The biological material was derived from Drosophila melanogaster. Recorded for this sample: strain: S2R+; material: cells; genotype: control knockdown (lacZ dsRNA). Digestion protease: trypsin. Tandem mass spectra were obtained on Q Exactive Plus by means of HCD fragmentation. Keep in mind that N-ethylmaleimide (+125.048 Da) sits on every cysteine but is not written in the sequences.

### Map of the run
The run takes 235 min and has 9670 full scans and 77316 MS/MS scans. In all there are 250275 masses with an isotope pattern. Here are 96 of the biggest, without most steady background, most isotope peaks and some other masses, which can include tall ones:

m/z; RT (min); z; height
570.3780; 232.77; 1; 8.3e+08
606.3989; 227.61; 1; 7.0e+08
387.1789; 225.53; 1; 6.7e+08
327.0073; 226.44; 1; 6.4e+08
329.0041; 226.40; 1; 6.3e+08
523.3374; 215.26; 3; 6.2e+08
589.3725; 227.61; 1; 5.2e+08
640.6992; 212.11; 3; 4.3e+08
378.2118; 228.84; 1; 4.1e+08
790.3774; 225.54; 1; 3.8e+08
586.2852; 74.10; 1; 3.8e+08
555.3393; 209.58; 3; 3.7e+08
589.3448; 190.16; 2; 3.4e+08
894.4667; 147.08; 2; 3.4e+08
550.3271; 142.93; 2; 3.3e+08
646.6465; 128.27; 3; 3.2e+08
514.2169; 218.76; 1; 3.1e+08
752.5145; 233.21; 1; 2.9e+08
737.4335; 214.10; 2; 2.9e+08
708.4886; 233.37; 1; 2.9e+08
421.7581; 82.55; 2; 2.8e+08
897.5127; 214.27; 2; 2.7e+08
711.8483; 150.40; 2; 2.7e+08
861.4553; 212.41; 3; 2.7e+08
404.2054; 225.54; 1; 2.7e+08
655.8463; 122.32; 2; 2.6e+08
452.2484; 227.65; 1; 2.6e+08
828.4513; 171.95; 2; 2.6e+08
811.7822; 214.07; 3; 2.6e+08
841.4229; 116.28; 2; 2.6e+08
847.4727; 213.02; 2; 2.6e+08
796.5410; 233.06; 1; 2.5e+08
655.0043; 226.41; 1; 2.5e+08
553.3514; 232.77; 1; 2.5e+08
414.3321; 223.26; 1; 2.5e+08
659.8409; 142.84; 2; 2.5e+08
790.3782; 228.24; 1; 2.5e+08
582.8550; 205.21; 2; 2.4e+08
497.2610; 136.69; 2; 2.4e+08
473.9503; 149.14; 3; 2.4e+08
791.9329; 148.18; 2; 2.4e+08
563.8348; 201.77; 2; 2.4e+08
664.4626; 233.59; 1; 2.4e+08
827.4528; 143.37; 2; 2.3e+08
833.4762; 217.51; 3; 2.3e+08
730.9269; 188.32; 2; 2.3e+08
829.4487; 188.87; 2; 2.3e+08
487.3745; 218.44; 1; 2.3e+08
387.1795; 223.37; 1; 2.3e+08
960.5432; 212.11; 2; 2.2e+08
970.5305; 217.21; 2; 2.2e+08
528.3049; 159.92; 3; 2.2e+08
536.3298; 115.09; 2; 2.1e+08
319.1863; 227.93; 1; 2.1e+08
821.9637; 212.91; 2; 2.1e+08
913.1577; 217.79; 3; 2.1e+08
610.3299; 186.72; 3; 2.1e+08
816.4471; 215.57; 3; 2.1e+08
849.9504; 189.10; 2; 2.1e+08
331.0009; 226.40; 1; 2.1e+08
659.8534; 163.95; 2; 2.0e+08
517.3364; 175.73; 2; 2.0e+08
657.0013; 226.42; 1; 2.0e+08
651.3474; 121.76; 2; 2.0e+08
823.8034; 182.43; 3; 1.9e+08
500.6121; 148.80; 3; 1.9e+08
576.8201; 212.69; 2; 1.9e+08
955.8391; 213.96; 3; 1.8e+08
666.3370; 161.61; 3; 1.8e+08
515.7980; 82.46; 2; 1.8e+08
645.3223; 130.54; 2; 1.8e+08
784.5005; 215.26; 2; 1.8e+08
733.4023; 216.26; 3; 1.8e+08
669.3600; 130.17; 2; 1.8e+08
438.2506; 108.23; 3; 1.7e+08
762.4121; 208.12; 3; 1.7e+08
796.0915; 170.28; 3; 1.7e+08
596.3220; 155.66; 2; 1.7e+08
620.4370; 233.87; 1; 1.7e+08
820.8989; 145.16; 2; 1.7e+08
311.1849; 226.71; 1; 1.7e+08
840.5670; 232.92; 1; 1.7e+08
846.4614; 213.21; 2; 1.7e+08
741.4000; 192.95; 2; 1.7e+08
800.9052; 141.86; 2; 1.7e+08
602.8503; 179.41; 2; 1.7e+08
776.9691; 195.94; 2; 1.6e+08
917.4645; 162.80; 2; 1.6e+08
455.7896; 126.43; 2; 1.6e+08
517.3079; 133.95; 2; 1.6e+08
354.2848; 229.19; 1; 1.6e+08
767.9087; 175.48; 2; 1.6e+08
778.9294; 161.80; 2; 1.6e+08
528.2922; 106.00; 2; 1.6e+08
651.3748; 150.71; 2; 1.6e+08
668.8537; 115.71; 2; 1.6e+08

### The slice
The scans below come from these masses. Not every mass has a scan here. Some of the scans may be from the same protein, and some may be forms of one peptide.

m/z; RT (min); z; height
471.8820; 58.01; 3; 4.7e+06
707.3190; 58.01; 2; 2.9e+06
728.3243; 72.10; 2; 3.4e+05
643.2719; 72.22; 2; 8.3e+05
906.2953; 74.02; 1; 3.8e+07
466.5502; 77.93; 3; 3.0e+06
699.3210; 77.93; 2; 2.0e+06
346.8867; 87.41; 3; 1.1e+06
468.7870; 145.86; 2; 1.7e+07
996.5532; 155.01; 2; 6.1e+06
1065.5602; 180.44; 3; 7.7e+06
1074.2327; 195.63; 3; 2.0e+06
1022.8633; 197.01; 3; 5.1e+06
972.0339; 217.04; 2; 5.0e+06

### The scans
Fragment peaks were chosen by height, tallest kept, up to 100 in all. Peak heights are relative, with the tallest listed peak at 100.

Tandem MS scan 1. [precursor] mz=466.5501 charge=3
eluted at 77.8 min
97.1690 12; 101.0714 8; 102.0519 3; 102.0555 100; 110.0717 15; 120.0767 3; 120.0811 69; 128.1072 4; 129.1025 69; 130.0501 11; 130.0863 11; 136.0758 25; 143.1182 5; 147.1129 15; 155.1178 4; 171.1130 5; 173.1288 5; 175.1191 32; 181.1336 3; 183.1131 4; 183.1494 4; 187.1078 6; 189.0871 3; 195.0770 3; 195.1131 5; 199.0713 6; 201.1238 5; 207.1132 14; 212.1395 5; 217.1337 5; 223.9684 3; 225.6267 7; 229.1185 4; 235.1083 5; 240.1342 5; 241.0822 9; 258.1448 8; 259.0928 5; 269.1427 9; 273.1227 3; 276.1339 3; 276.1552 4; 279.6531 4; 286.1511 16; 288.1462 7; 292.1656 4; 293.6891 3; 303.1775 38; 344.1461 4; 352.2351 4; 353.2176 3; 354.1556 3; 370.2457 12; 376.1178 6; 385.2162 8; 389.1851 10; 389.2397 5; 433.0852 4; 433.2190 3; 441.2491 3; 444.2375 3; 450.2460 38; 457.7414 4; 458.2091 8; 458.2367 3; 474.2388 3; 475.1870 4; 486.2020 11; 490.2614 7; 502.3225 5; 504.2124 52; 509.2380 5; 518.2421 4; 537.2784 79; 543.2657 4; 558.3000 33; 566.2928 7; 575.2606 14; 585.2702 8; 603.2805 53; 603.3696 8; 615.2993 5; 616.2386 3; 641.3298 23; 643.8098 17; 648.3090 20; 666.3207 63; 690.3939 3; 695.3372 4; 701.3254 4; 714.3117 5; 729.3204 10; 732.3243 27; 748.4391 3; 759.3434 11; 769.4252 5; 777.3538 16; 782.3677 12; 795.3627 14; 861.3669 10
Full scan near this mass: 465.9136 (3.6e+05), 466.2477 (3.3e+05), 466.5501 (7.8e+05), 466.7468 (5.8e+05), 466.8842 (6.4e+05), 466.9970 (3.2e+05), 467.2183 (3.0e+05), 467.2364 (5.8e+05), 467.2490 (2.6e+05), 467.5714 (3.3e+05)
Proposed sequence: KMEDVEESFQR
Probability correct: 98%
Alternatives: none found
Protein: Pyruvate carboxylase (Pcb, Q0E9E2)
Fragment assignments: imm E = 102.06, y4 = 537.28, imm F = 120.08, y5 = 666.32, b5 = 603.28, b4 = 504.21, y3 = 450.25, y2 = 303.18, y1 = 175.12, b6 = 732.32, y5-H2O = 648.31, y2-NH3 = 286.15, y6-H2O = 777.35, SF-CO internal = 207.11, y6 = 795.36, b4-H2O = 486.20, b7 = 861.37, b3 = 389.19, y4²⁺ = 269.14, EE-H2O internal = 241.08, imm Q = 101.07, b5-H2O = 585.27, y3²⁺ = 225.63, MED internal = 376.12, VE-CO internal = 201.12, SF internal = 235.11, EE internal = 259.09, b6-H2O = 714.31, VE internal = 229.12, EDV internal = 344.15, MEDV internal = 475.19, y3-NH3 = 433.22, FQ internal = 276.13

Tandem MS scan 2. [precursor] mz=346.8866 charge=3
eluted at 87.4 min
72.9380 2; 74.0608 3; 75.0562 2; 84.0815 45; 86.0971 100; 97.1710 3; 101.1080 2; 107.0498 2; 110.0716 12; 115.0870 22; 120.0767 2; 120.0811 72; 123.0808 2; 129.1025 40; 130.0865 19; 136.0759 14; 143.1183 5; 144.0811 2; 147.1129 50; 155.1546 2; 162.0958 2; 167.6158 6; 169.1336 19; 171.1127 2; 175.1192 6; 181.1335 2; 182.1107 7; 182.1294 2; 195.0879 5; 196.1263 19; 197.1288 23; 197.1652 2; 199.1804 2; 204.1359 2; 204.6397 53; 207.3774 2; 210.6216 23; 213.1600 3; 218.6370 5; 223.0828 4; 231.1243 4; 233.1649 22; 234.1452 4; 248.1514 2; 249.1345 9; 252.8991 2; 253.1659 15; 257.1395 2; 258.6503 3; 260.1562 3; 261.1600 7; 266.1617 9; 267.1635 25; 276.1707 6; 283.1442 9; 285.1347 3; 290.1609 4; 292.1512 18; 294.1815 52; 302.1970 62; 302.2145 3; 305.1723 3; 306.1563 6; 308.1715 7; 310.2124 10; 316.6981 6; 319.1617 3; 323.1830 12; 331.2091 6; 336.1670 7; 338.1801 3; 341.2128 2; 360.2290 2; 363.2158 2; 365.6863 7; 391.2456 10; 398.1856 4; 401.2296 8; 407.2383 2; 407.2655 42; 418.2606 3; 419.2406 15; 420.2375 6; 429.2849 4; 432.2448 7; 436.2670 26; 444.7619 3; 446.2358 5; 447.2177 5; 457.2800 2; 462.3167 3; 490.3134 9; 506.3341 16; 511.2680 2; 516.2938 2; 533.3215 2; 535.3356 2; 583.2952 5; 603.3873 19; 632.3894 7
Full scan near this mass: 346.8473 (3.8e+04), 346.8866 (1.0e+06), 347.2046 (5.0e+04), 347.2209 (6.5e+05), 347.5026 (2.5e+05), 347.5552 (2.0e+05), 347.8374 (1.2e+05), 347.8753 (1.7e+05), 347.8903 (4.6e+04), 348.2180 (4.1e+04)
Proposed sequence: KHGLPVIFK
Probability correct: 99%
Alternatives: none found
Protein: Pyruvate carboxylase (Pcb, Q0E9E2)
Fragment assignments: imm L/I = 86.10, imm F = 120.08, y5²⁺ = 302.20, y2 = 294.18, y1 = 147.11, imm K-NH3 = 84.08, y3 = 407.27, y1-H2O = 129.10, b4 = 436.27, b5²⁺ = 267.16, PV internal = 197.13, IF-CO internal = 233.16, y5 = 603.39, y1-NH3 = 130.09, PV-CO internal = 169.13, y4 = 506.33, b4-NH3 = 419.24, imm H = 110.07, b3 = 323.18, LPV internal = 310.21, b2-NH3 = 249.13, b2 = 266.16, HGL internal = 308.17, IF internal = 261.16, b6 = 632.39, b6²⁺ = 316.70, b3-NH3 = 306.16, y2-H2O = 276.17, b4²⁺ = 218.64, HG internal = 195.09, GL-CO internal = 143.12, b5-NH3²⁺ = 258.65, VI internal = 213.16, b3-H2O = 305.17, y1²⁺ = 74.06, b4-H2O = 418.26, y3²⁺ = 204.14, PVIF internal = 457.28, a1 = 101.11, b5-NH3 = 516.29, b5 = 533.32, VIF internal = 360.23, prec-NH3³⁺ = 341.21, b3²⁺ = 162.10, b2-H2O = 248.15, GL internal = 171.11

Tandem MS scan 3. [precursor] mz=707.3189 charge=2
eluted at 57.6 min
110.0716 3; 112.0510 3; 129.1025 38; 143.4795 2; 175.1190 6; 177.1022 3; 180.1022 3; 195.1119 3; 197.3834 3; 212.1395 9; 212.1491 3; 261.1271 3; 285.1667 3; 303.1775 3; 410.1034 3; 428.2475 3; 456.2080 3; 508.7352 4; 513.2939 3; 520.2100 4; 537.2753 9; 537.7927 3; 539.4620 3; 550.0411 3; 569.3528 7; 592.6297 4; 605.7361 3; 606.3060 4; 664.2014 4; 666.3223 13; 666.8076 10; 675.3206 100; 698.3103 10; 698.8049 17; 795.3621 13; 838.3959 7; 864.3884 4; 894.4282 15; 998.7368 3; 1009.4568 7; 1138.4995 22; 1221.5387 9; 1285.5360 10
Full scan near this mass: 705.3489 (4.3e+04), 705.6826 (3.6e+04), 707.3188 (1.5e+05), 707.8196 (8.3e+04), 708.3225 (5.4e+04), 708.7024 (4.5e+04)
Compared with scan 1, the neutral mass is about 15.99 Da heavier. Shared peaks include that scan's y1, y2, y4, y5 and y6. Shifted by that mass: scan 1's b4 to 520.21.
Proposed sequence: KM[Oxidation]EDVEESFQR
Probability correct: 99%
Alternatives: none found
Protein: Pyruvate carboxylase (Pcb, Q0E9E2)
Fragment assignments: prec-CH4SO²⁺ = 675.32, y9 = 1138.50, prec-NH3²⁺ = 698.80, y7 = 894.43, y6 = 795.36, y5 = 666.32, y10 = 1285.54, prec-H2O²⁺ = 698.31, b2-CH4SO = 212.14, y10-CH4SO = 1221.54, y4 = 537.28, y8 = 1009.46, y1 = 175.12, b4 = 520.21, b4-CH4SO = 456.21, y2-H2O = 285.17, y2 = 303.18

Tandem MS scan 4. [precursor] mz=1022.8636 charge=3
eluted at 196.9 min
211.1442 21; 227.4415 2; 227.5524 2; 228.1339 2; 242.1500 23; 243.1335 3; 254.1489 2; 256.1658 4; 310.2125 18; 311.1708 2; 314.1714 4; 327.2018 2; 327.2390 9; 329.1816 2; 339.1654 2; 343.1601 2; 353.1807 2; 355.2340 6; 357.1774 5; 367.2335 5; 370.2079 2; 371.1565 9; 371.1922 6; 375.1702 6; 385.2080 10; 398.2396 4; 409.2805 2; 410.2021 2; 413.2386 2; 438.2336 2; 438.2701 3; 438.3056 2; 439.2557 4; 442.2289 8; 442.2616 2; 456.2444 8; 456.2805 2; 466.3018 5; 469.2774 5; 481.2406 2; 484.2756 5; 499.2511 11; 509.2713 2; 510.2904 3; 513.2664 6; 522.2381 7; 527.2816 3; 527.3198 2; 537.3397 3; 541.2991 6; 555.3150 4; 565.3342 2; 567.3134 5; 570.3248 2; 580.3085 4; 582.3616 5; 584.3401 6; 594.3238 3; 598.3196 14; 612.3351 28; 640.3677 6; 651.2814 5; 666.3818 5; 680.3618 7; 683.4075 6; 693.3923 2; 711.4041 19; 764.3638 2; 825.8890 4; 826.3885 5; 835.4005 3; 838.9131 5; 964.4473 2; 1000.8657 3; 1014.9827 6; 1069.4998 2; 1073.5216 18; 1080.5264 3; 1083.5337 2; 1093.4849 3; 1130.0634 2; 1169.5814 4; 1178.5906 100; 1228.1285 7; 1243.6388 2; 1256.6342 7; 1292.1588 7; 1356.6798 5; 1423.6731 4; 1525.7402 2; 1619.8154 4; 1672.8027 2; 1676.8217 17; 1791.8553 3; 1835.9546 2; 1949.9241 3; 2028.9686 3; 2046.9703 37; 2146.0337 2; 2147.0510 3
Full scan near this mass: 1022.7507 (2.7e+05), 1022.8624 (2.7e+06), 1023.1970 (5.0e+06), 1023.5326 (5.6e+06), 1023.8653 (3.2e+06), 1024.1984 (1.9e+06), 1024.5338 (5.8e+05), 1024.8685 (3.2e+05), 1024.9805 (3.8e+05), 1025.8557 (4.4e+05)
Proposed sequence: VAAIEAGVPIVPGTDGPVTTKEEALEFCK
Probability correct: 99%
Alternatives: none found
Protein: Pyruvate carboxylase (Pcb, Q0E9E2)
Fragment assignments: y21²⁺ = 1178.59, y18 = 2046.97, b7 = 612.34, b3 = 242.15, PI internal = 211.14, b8 = 711.40, y19²⁺ = 1073.52, VPI internal = 310.21, y14 = 1676.82, AAIE internal = 385.21, a4 = 327.24, PGTD internal = 371.16, y22²⁺ = 1228.13, y3 = 522.24, y23²⁺ = 1256.63, y24²⁺ = 1292.16, b4 = 355.23, IEAG internal = 371.19, y18-H2O²⁺ = 1014.98, y2 = 375.17, a7 = 584.34, a8 = 683.41, b5 = 484.28, EAGV internal = 357.18, y4 = 651.28, y14²⁺ = 838.91, y25²⁺ = 1356.68, GVPI internal = 367.23, y21-H2O²⁺ = 1169.58, AAI internal = 256.17, AIE internal = 314.17, b6 = 555.32, y11 = 1423.67, y18-H2O = 2028.97, IE internal = 243.13, y6 = 835.40, y8 = 1093.48, y17 = 1949.92, b7-H2O = 594.32, y15 = 1791.86, y19 isotope = 2147.05, GVP internal = 254.15, y5 = 764.36, b8-H2O = 693.39, VPIV internal = 409.28, a5 = 456.28, y7 = 964.45, AGV internal = 228.13, a6 = 527.32, y19 = 2146.03, PIVPGT internal = 565.33, y20²⁺ = 1130.06

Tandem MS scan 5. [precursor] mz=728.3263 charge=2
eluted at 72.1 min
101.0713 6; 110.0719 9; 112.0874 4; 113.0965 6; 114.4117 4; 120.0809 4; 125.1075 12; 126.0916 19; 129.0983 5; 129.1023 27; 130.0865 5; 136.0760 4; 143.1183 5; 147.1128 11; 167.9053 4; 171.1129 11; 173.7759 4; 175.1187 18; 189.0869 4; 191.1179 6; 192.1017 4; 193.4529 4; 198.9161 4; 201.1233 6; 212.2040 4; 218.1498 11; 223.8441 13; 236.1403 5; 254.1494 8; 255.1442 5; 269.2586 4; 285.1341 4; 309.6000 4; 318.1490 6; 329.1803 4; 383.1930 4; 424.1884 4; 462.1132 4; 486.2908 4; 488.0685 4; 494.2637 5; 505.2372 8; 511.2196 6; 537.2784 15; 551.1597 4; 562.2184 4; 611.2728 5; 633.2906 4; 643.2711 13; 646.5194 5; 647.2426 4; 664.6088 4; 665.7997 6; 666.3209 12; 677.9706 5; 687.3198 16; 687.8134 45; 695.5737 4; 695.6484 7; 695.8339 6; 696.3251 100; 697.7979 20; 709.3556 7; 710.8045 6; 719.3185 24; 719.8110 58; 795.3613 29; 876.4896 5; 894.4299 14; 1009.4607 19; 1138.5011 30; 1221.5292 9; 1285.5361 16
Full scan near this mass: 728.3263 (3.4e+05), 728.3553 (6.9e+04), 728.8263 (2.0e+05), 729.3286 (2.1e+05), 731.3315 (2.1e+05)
Against scan 3, this peptide measures about 42.01 Da heavier. The peaks in common include scan 3's y1, y4, y5, y6, y7, y8, y9 and y10. Moved by the same mass: scan 3's b4 to 562.22.
Proposed sequence: [Acetyl]-KM[Oxidation]EDVEESFQR
Probability correct: 85%
Alternatives: none found
Protein: Pyruvate carboxylase (Pcb, Q0E9E2)
Fragment assignments: prec-CH4SO²⁺ = 696.33, prec-NH3²⁺ = 719.81, y9 = 1138.50, y6 = 795.36, prec-H2O²⁺ = 719.32, y8 = 1009.46, y1 = 175.12, y10 = 1285.54, y4 = 537.28, y7 = 894.43, y10²⁺ = 643.27, y5 = 666.32, b1 = 171.11, y8²⁺ = 505.24, b2-CH4SO = 254.15, b2 = 318.15, imm Q = 101.07, a1 = 143.12, y10-CH4SO²⁺ = 611.27, imm R-NH3 = 112.09, b4 = 562.22, imm F = 120.08, b3-CH4SO = 383.19

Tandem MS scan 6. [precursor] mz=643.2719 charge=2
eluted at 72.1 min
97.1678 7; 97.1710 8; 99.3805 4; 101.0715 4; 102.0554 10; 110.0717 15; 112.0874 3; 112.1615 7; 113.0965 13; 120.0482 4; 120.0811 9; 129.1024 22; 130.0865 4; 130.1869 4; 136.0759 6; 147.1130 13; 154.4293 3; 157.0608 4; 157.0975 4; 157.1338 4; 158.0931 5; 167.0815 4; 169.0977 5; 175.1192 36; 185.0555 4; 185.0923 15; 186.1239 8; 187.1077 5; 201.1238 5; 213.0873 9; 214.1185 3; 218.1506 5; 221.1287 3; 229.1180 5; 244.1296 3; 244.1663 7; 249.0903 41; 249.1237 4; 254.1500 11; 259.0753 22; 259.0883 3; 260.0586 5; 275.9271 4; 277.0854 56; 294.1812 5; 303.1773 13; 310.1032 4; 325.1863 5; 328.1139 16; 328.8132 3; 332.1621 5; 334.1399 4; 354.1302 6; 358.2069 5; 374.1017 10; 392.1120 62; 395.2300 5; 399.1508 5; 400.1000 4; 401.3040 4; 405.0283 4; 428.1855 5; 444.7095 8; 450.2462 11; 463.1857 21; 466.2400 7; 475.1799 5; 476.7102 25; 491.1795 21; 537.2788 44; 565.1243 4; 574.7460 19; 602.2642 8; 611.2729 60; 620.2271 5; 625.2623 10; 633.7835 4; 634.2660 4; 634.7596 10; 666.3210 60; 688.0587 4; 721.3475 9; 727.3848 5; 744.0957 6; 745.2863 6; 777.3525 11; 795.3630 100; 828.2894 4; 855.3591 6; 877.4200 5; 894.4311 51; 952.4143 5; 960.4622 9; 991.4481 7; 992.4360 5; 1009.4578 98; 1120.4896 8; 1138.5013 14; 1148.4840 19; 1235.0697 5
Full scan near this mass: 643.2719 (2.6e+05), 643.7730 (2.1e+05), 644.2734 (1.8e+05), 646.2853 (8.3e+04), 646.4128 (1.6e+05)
Compared with scan 3, this peptide measures about 128.09 Da lighter. Recurring here: scan 3's y1, y2, y4, y5, y6, y7, y8 and y9. Shifted by that mass: that scan's b4 to 392.11 (b3 here).
Proposed sequence: M[Oxidation]EDVEESFQR
Probability correct: 99%
Alternatives: none found
Protein: Pyruvate carboxylase (Pcb, Q0E9E2)
Fragment assignments: y6 = 795.36, y8 = 1009.46, b3 = 392.11, prec-CH4SO²⁺ = 611.27, y5 = 666.32, b2 = 277.09, y7 = 894.43, y4 = 537.28, a2 = 249.09, y1 = 175.12, b2-H2O = 259.08, b4 = 491.18, a4 = 463.19, b3-CH4SO = 328.11, y9 = 1138.50, y2 = 303.18, y3 = 450.25, y6-H2O = 777.35, imm E = 102.06, b3-H2O = 374.10, prec-NH3²⁺ = 634.76, b2-CH4SO = 213.09, imm F = 120.08, y9-H2O = 1120.49, y8-H2O = 991.45, VE-CO internal = 201.12, y8-NH3 = 992.44, y1-NH3 = 158.09, b5 = 620.23, VE internal = 229.12, prec-H2O²⁺ = 634.27, imm Q = 101.07, a1 = 120.05, imm R-NH3 = 112.09

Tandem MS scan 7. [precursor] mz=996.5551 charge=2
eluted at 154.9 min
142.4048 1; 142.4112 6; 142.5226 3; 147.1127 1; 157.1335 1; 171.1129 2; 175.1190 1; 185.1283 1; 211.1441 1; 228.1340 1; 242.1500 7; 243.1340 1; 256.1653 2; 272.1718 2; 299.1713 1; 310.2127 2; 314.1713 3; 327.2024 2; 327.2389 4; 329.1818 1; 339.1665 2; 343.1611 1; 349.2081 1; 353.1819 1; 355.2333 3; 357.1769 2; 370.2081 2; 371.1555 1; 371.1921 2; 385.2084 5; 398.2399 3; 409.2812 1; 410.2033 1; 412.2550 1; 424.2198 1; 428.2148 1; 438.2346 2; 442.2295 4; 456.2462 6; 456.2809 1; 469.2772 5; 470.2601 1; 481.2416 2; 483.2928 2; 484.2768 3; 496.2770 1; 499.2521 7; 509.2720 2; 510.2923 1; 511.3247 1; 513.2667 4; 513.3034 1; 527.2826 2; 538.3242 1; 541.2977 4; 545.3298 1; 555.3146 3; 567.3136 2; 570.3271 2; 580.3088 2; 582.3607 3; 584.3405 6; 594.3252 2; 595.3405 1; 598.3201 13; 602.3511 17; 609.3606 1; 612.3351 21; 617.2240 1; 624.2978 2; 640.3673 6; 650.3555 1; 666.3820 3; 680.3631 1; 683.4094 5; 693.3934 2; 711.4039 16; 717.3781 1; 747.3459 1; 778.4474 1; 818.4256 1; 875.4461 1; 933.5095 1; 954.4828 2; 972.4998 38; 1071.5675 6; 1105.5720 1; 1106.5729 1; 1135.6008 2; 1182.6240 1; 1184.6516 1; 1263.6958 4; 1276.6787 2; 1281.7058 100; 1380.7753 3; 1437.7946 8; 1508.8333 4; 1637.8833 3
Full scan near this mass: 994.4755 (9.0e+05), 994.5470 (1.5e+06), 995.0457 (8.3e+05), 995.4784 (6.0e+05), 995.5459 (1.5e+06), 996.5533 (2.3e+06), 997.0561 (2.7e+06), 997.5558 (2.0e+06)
Compared with scan 4, this peptide measures about 1074.47 Da lighter. Recurring here: scan 4's b3, b4, b5, b6, b7 and b8. Shifted by that mass: that scan's y11 to 349.21 (y3 here), y14 to 602.35 (y6 here), y15 to 717.38 (y7 here), y17 to 875.45 (y9 here), y18 to 972.50 (y10 here).
Proposed sequence: VAAIEAGVPIVPGTDGPVTTK
Probability correct: 99%
Alternatives: none found
Protein: Pyruvate carboxylase (Pcb, Q0E9E2)
Fragment assignments: y13 = 1281.71, y10 = 972.50, b7 = 612.34, y6 = 602.35, b8 = 711.40, y15 = 1437.79, b3 = 242.15, y6-H2O = 584.34, y11 = 1071.57, a8 = 683.41, AAIE internal = 385.21, y13-H2O = 1263.70, a4 = 327.24, y16 = 1508.83, y14 = 1380.78, AIE internal = 314.17, b6 = 555.31, b5 = 484.28, b4 = 355.23, y17 = 1637.88, y11-H2O²⁺ = 527.28, b7-H2O = 594.33, EAGV internal = 357.18, IEAG internal = 371.19, b2 = 171.11, b8-H2O = 693.39, VPI internal = 310.21, AAI internal = 256.17, y10-H2O = 954.48, PI internal = 211.14, AI-CO internal = 157.13, y7 = 717.38, y5 = 545.33, AGV internal = 228.13, y3 = 349.21, a5 = 456.28, IE internal = 243.13, y1 = 147.11, PGTD internal = 371.16, y9 = 875.45, VPIV internal = 409.28, y8 = 818.43, y12 = 1184.65, AI internal = 185.13

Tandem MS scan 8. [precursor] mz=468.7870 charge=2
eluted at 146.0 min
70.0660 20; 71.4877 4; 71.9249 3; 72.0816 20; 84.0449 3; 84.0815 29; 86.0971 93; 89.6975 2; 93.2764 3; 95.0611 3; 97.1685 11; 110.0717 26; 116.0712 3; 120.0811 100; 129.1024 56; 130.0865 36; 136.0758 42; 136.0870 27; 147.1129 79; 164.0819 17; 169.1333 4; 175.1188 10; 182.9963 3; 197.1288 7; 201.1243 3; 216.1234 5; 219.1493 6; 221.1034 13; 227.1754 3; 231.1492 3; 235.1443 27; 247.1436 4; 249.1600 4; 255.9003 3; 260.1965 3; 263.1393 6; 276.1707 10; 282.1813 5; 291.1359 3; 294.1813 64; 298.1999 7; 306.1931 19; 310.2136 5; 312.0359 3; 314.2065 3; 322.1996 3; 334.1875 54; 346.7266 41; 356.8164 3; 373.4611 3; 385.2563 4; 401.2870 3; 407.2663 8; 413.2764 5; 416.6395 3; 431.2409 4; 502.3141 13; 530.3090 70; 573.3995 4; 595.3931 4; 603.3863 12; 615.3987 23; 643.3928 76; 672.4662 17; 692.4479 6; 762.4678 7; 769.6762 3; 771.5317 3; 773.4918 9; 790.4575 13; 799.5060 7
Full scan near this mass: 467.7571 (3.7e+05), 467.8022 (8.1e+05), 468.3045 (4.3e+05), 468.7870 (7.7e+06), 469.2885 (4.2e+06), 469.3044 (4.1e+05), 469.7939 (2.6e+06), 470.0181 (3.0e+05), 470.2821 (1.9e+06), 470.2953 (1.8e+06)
Compared with scan 2, this peptide measures about 102.08 Da lighter. Recurring here: scan 2's y1, y2, y3 and y5. Shifted by that mass, divided by the ion's charge: scan 2's b2 to 164.08 (b1 here), b3 to 221.10 (b2 here), b4 to 334.19 (b3 here), b5 to 431.24 (b4 here), b5²⁺ to 216.12 (b4²⁺ here).
Proposed sequence: [Delta:H(2)C(2)]-HGLPVIFK
Probability correct: 85%
Alternatives: none found
Protein: Pyruvate carboxylase (Pcb, Q0E9E2)
Fragment assignments: imm F = 120.08, imm L/I = 86.10, y1 = 147.11, b6 = 643.39, b5 = 530.31, y2 = 294.18, y1-H2O = 129.10, b3 = 334.19, y1-NH3 = 130.09, imm K-NH3 = 84.08, a1 = 136.09, imm H = 110.07, a6 = 615.40, imm P = 70.07, imm V = 72.08, a3 = 306.19, b1 = 164.08, b7 = 790.46, b2 = 221.10, a5 = 502.31, y5 = 603.39, y2-H2O = 276.17, y7 = 773.49, y3 = 407.27, a7 = 762.47, PV internal = 197.13, LPV internal = 310.21, b4²⁺ = 216.12, b4 = 431.24, PV-CO internal = 169.13, b6²⁺ = 322.20

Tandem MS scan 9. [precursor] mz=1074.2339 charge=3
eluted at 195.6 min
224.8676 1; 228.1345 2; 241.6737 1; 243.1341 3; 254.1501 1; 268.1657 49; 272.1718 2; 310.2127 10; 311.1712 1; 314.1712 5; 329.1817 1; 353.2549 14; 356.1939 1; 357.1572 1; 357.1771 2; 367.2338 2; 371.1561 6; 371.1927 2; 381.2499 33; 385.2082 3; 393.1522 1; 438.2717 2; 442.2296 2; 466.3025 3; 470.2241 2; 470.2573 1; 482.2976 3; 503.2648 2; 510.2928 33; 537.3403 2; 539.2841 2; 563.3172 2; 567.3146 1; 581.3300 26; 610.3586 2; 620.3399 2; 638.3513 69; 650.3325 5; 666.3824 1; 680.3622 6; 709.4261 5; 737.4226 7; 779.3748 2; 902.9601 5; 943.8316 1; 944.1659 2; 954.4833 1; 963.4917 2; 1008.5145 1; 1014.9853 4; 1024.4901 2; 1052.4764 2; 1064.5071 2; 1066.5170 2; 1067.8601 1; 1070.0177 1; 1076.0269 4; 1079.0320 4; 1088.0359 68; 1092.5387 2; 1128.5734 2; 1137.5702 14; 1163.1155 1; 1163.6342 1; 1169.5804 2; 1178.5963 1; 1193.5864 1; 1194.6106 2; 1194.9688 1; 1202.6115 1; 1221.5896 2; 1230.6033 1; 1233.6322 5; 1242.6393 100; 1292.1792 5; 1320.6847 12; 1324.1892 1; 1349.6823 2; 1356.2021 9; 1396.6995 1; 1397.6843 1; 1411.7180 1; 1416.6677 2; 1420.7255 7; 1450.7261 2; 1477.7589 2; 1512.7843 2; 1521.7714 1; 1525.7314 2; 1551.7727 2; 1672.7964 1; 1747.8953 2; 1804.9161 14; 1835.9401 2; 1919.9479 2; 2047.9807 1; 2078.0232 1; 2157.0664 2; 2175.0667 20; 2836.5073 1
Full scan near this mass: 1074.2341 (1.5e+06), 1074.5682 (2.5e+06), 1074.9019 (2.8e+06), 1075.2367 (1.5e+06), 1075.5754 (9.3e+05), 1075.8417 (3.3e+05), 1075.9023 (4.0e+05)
Proposed sequence: [Delta:H(2)C(2)]-VAAIEAGVPIVPGTDGPVTTKEEALEFCKK
Probability correct: 90%
Alternatives: none found
Protein: Pyruvate carboxylase (Pcb, Q0E9E2)
Fragment assignments: y22²⁺ = 1242.64, b7 = 638.35, y19²⁺ = 1088.04, b3 = 268.17, b5 = 510.29, b4 = 381.25, b6 = 581.33, y19 = 2175.07, y20²⁺ = 1137.57, a4 = 353.25, y15 = 1804.92, y24²⁺ = 1320.68, VPI internal = 310.21, y25²⁺ = 1356.20, y26²⁺ = 1420.73, b8 = 737.42, PGTD internal = 371.16, AIE internal = 314.17, y23²⁺ = 1292.18, y22-H2O²⁺ = 1233.63, y15²⁺ = 902.96, a8 = 709.43, y4 = 650.33, y19-H2O²⁺ = 1079.03, a5 = 482.30, AAIE internal = 385.21, IE internal = 243.13, y3 = 503.26, y7 = 963.49, AGV internal = 228.13, IEAG internal = 371.19, y12 = 1551.77, y19-H2O = 2157.07, y28²⁺ = 1512.78, a7 = 610.36, y10 = 1349.68, y11 = 1450.73, GVPI internal = 367.23, EAGV internal = 357.18, b6-H2O = 563.32, y14 = 1747.90, y9 = 1221.59, y20-H2O²⁺ = 1128.57, y8 = 1092.54, y5 = 779.37, b7-H2O = 620.34, y16 = 1919.95, GVP internal = 254.15, y18 = 2078.02, y26-H2O²⁺ = 1411.72, CK internal = 357.16

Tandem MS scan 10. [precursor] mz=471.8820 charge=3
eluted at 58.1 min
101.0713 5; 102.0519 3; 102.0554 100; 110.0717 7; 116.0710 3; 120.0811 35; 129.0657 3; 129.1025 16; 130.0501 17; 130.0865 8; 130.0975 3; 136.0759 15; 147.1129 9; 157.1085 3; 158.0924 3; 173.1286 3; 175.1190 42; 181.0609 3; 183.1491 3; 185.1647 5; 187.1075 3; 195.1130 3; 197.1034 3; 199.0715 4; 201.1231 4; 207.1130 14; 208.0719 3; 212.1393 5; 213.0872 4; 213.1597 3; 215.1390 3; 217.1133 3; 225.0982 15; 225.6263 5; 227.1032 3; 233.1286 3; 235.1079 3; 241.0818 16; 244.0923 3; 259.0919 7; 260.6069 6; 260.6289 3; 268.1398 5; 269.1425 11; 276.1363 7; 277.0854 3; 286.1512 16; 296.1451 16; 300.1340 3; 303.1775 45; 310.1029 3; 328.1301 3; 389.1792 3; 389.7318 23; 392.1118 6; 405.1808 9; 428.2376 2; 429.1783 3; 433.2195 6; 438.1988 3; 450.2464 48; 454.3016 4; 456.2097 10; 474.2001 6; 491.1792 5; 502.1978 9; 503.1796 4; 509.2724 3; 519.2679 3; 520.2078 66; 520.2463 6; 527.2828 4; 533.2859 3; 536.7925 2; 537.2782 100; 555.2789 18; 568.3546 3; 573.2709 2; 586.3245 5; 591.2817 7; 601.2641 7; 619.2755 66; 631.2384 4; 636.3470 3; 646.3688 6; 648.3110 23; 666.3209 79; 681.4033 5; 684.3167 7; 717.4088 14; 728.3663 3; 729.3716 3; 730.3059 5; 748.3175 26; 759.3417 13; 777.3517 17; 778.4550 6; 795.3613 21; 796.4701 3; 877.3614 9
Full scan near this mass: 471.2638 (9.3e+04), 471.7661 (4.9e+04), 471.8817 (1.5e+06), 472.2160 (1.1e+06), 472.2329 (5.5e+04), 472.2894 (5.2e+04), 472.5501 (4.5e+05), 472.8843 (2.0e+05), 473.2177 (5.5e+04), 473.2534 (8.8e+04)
The same neutral mass as scan 3, in a different charge state and at about the same time. Shared peaks include that scan's b4, y1, y2, y4, y5 and y6.
Proposed sequence: KM[Oxidation]EDVEESFQR
Probability correct: 99%
Alternatives: none found
Protein: Pyruvate carboxylase (Pcb, Q0E9E2)
Fragment assignments: imm E = 102.06, y4 = 537.28, y5 = 666.32, b4 = 520.21, b5 = 619.28, y3 = 450.25, y2 = 303.18, y1 = 175.12, imm F = 120.08, b6 = 748.32, y5-H2O = 648.31, y6 = 795.36, b5-CH4SO = 555.28, y6-H2O = 777.35, y2-NH3 = 286.15, EE-H2O internal = 241.08, SF-CO internal = 207.11, y4²⁺ = 269.14, b4-CH4SO = 456.21, b4-H2O = 502.20, b7 = 877.36, b3 = 405.18, a5 = 591.28, b5-H2O = 601.26, b2 = 276.14, EE internal = 259.09, b6-CH4SO = 684.32, M[Oxidation]ED internal = 392.11, y3-NH3 = 433.22, y4-NH3 = 520.25, b4²⁺ = 260.61, M[Oxidation]EDV internal = 491.18, y3²⁺ = 225.63, b6-H2O = 730.31, b2-CH4SO = 212.14, imm Q = 101.07, b4-NH3 = 503.18, y1-NH3 = 158.09, y4-NH3²⁺ = 260.63, y6-H2O²⁺ = 389.18, M[Oxidation]E internal = 277.09, y3-NH3²⁺ = 217.11, y1-H2O = 157.11, SF internal = 235.11, y4-H2O = 519.27

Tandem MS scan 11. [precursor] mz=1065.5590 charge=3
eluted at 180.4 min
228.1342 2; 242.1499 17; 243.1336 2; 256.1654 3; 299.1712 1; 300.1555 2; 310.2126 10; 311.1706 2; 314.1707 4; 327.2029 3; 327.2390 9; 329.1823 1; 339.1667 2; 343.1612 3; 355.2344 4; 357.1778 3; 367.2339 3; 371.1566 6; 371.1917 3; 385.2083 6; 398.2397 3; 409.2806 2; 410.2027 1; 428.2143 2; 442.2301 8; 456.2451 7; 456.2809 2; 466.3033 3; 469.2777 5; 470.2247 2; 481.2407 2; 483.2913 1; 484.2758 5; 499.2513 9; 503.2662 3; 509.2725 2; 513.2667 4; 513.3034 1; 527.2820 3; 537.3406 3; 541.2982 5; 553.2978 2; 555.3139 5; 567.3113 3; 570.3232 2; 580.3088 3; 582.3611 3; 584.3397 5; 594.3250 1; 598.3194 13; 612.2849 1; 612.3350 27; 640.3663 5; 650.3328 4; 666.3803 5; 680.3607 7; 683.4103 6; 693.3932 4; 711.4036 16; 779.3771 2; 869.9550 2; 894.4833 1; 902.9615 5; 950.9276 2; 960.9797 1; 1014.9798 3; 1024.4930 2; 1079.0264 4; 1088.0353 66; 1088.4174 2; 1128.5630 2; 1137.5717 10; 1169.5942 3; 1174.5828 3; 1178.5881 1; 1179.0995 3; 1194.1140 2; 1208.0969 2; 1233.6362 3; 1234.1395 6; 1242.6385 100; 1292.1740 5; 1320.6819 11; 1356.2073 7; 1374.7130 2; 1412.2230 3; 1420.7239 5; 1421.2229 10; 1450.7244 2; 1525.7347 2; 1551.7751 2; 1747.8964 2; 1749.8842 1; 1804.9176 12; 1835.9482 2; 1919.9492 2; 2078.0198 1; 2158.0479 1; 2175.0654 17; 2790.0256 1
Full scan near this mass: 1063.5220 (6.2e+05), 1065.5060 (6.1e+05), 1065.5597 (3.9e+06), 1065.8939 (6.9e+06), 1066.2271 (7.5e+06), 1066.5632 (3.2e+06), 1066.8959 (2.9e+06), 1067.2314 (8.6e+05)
Relative to scan 9, the neutral mass is about 26.02 Da lighter. Recurring here: scan 9's y19, y19²⁺, y20²⁺, y22²⁺, y23²⁺, y24²⁺, y25²⁺ and y26²⁺. Moved by the same mass: scan 9's b4 to 355.23, b5 to 484.28, b6 to 555.31, b7 to 612.34, b8 to 711.40.
Proposed sequence: VAAIEAGVPIVPGTDGPVTTKEEALEFCKK
Probability correct: 99%
Alternatives: none found
Protein: Pyruvate carboxylase (Pcb, Q0E9E2)
Fragment assignments: y22²⁺ = 1242.64, y19²⁺ = 1088.04, b7 = 612.34, y19 = 2175.07, b3 = 242.15, b8 = 711.40, y15 = 1804.92, y24²⁺ = 1320.68, y26²⁺ isotope = 1421.22, VPI internal = 310.21, y20²⁺ = 1137.57, a4 = 327.24, y25²⁺ = 1356.21, PGTD internal = 371.16, y22-H2O²⁺ isotope = 1234.14, a8 = 683.41, AAIE internal = 385.21, y15²⁺ = 902.96, y26²⁺ = 1420.72, b6 = 555.31, a7 = 584.34, y23²⁺ = 1292.17, b5 = 484.28, b4 = 355.23, y19-H2O²⁺ = 1079.03, y4 = 650.33, AIE internal = 314.17, b8-H2O = 693.39, IEAG internal = 371.19, y26-NH3²⁺ = 1412.22, EAGV internal = 357.18, y3 = 503.27, y22-H2O²⁺ = 1233.64, GVPI internal = 367.23, AAI internal = 256.17, IE internal = 243.13, y21²⁺ = 1194.11, y16 = 1919.95, y12 = 1551.78, y5 = 779.38, y20-H2O²⁺ = 1128.56, AGV internal = 228.13, a5 = 456.28, VPIV internal = 409.28, y11 = 1450.72, y14 = 1747.90, y19-NH3 = 2158.05, y18 = 2078.02, b7-H2O = 594.33

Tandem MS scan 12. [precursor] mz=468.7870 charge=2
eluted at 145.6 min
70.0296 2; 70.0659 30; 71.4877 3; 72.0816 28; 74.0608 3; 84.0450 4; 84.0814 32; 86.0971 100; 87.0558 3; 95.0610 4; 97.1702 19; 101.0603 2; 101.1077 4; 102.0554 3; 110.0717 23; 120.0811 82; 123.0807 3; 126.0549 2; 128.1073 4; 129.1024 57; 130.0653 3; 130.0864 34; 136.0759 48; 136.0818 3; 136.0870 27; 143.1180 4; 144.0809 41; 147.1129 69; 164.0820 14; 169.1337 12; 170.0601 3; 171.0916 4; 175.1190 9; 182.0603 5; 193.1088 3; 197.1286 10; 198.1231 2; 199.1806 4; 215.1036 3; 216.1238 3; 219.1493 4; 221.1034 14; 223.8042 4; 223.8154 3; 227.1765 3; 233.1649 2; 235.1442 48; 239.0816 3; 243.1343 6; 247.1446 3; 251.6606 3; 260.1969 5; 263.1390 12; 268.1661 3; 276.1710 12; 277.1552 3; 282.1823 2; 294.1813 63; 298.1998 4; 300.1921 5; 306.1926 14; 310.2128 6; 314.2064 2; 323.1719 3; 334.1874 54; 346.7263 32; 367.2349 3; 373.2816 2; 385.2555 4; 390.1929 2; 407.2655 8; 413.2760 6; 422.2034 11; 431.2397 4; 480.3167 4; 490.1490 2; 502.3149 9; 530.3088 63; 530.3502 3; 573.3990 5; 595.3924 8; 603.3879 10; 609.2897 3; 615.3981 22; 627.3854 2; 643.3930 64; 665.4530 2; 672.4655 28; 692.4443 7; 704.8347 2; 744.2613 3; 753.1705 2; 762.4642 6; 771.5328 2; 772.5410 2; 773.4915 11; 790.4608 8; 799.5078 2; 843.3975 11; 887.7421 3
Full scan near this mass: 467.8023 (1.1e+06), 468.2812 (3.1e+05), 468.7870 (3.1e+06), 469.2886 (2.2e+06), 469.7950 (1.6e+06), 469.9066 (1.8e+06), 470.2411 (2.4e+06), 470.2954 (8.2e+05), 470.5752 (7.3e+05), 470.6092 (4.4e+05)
The same precursor as scan 8 and at about the same time. The peaks in common include that scan's b5, b6, b7, y1, y2, y3, y5 and y7.
Proposed sequence: [Delta:H(2)C(2)]-HGLPVIFK
Probability correct: 85%
Alternatives: none found
Protein: Pyruvate carboxylase (Pcb, Q0E9E2)
Fragment assignments: imm L/I = 86.10, imm F = 120.08, y1 = 147.11, b6 = 643.39, y2 = 294.18, b5 = 530.31, y1-H2O = 129.10, b3 = 334.19, y1-NH3 = 130.09, imm K-NH3 = 84.08, imm P = 70.07, imm V = 72.08, a1 = 136.09, imm H = 110.07, a6 = 615.40, b2 = 221.10, a3 = 306.19, b1 = 164.08, PV-CO internal = 169.13, y2-H2O = 276.17, y7 = 773.49, y5 = 603.39, PV internal = 197.13, a5 = 502.31, y3 = 407.27, b7 = 790.46, LPV internal = 310.21, a7 = 762.46, imm K = 101.11, b4 = 431.24, y2-NH3 = 277.16, b4²⁺ = 216.12, GLPV internal = 367.23, a2 = 193.11, GLP internal = 268.17

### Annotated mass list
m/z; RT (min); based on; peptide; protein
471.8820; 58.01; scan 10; KM[Oxidation]EDVEESFQR; Pcb
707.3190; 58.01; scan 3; KM[Oxidation]EDVEESFQR; Pcb
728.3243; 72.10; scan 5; [Acetyl]-KM[Oxidation]EDVEESFQR; Pcb
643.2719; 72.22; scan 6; M[Oxidation]EDVEESFQR; Pcb
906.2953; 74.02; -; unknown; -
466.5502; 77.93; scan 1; KMEDVEESFQR; Pcb
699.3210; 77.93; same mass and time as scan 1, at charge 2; KMEDVEESFQR; Pcb
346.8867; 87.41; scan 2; KHGLPVIFK; Pcb
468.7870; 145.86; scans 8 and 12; [Delta:H(2)C(2)]-HGLPVIFK; Pcb
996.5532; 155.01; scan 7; VAAIEAGVPIVPGTDGPVTTK; Pcb
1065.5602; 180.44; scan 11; VAAIEAGVPIVPGTDGPVTTKEEALEFCKK; Pcb
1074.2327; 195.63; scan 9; [Delta:H(2)C(2)]-VAAIEAGVPIVPGTDGPVTTKEEALEFCKK; Pcb
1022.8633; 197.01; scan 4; VAAIEAGVPIVPGTDGPVTTKEEALEFCK; Pcb
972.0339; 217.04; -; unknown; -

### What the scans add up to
- Scans 1, 2, 3, 4, 5, 6, 7, 8, 9, 10, 11 and 12: 7 peptides of Pyruvate carboxylase (Pcb, Q0E9E2). These scans cover residues 159-196 and 211-221 of its 1197 residues.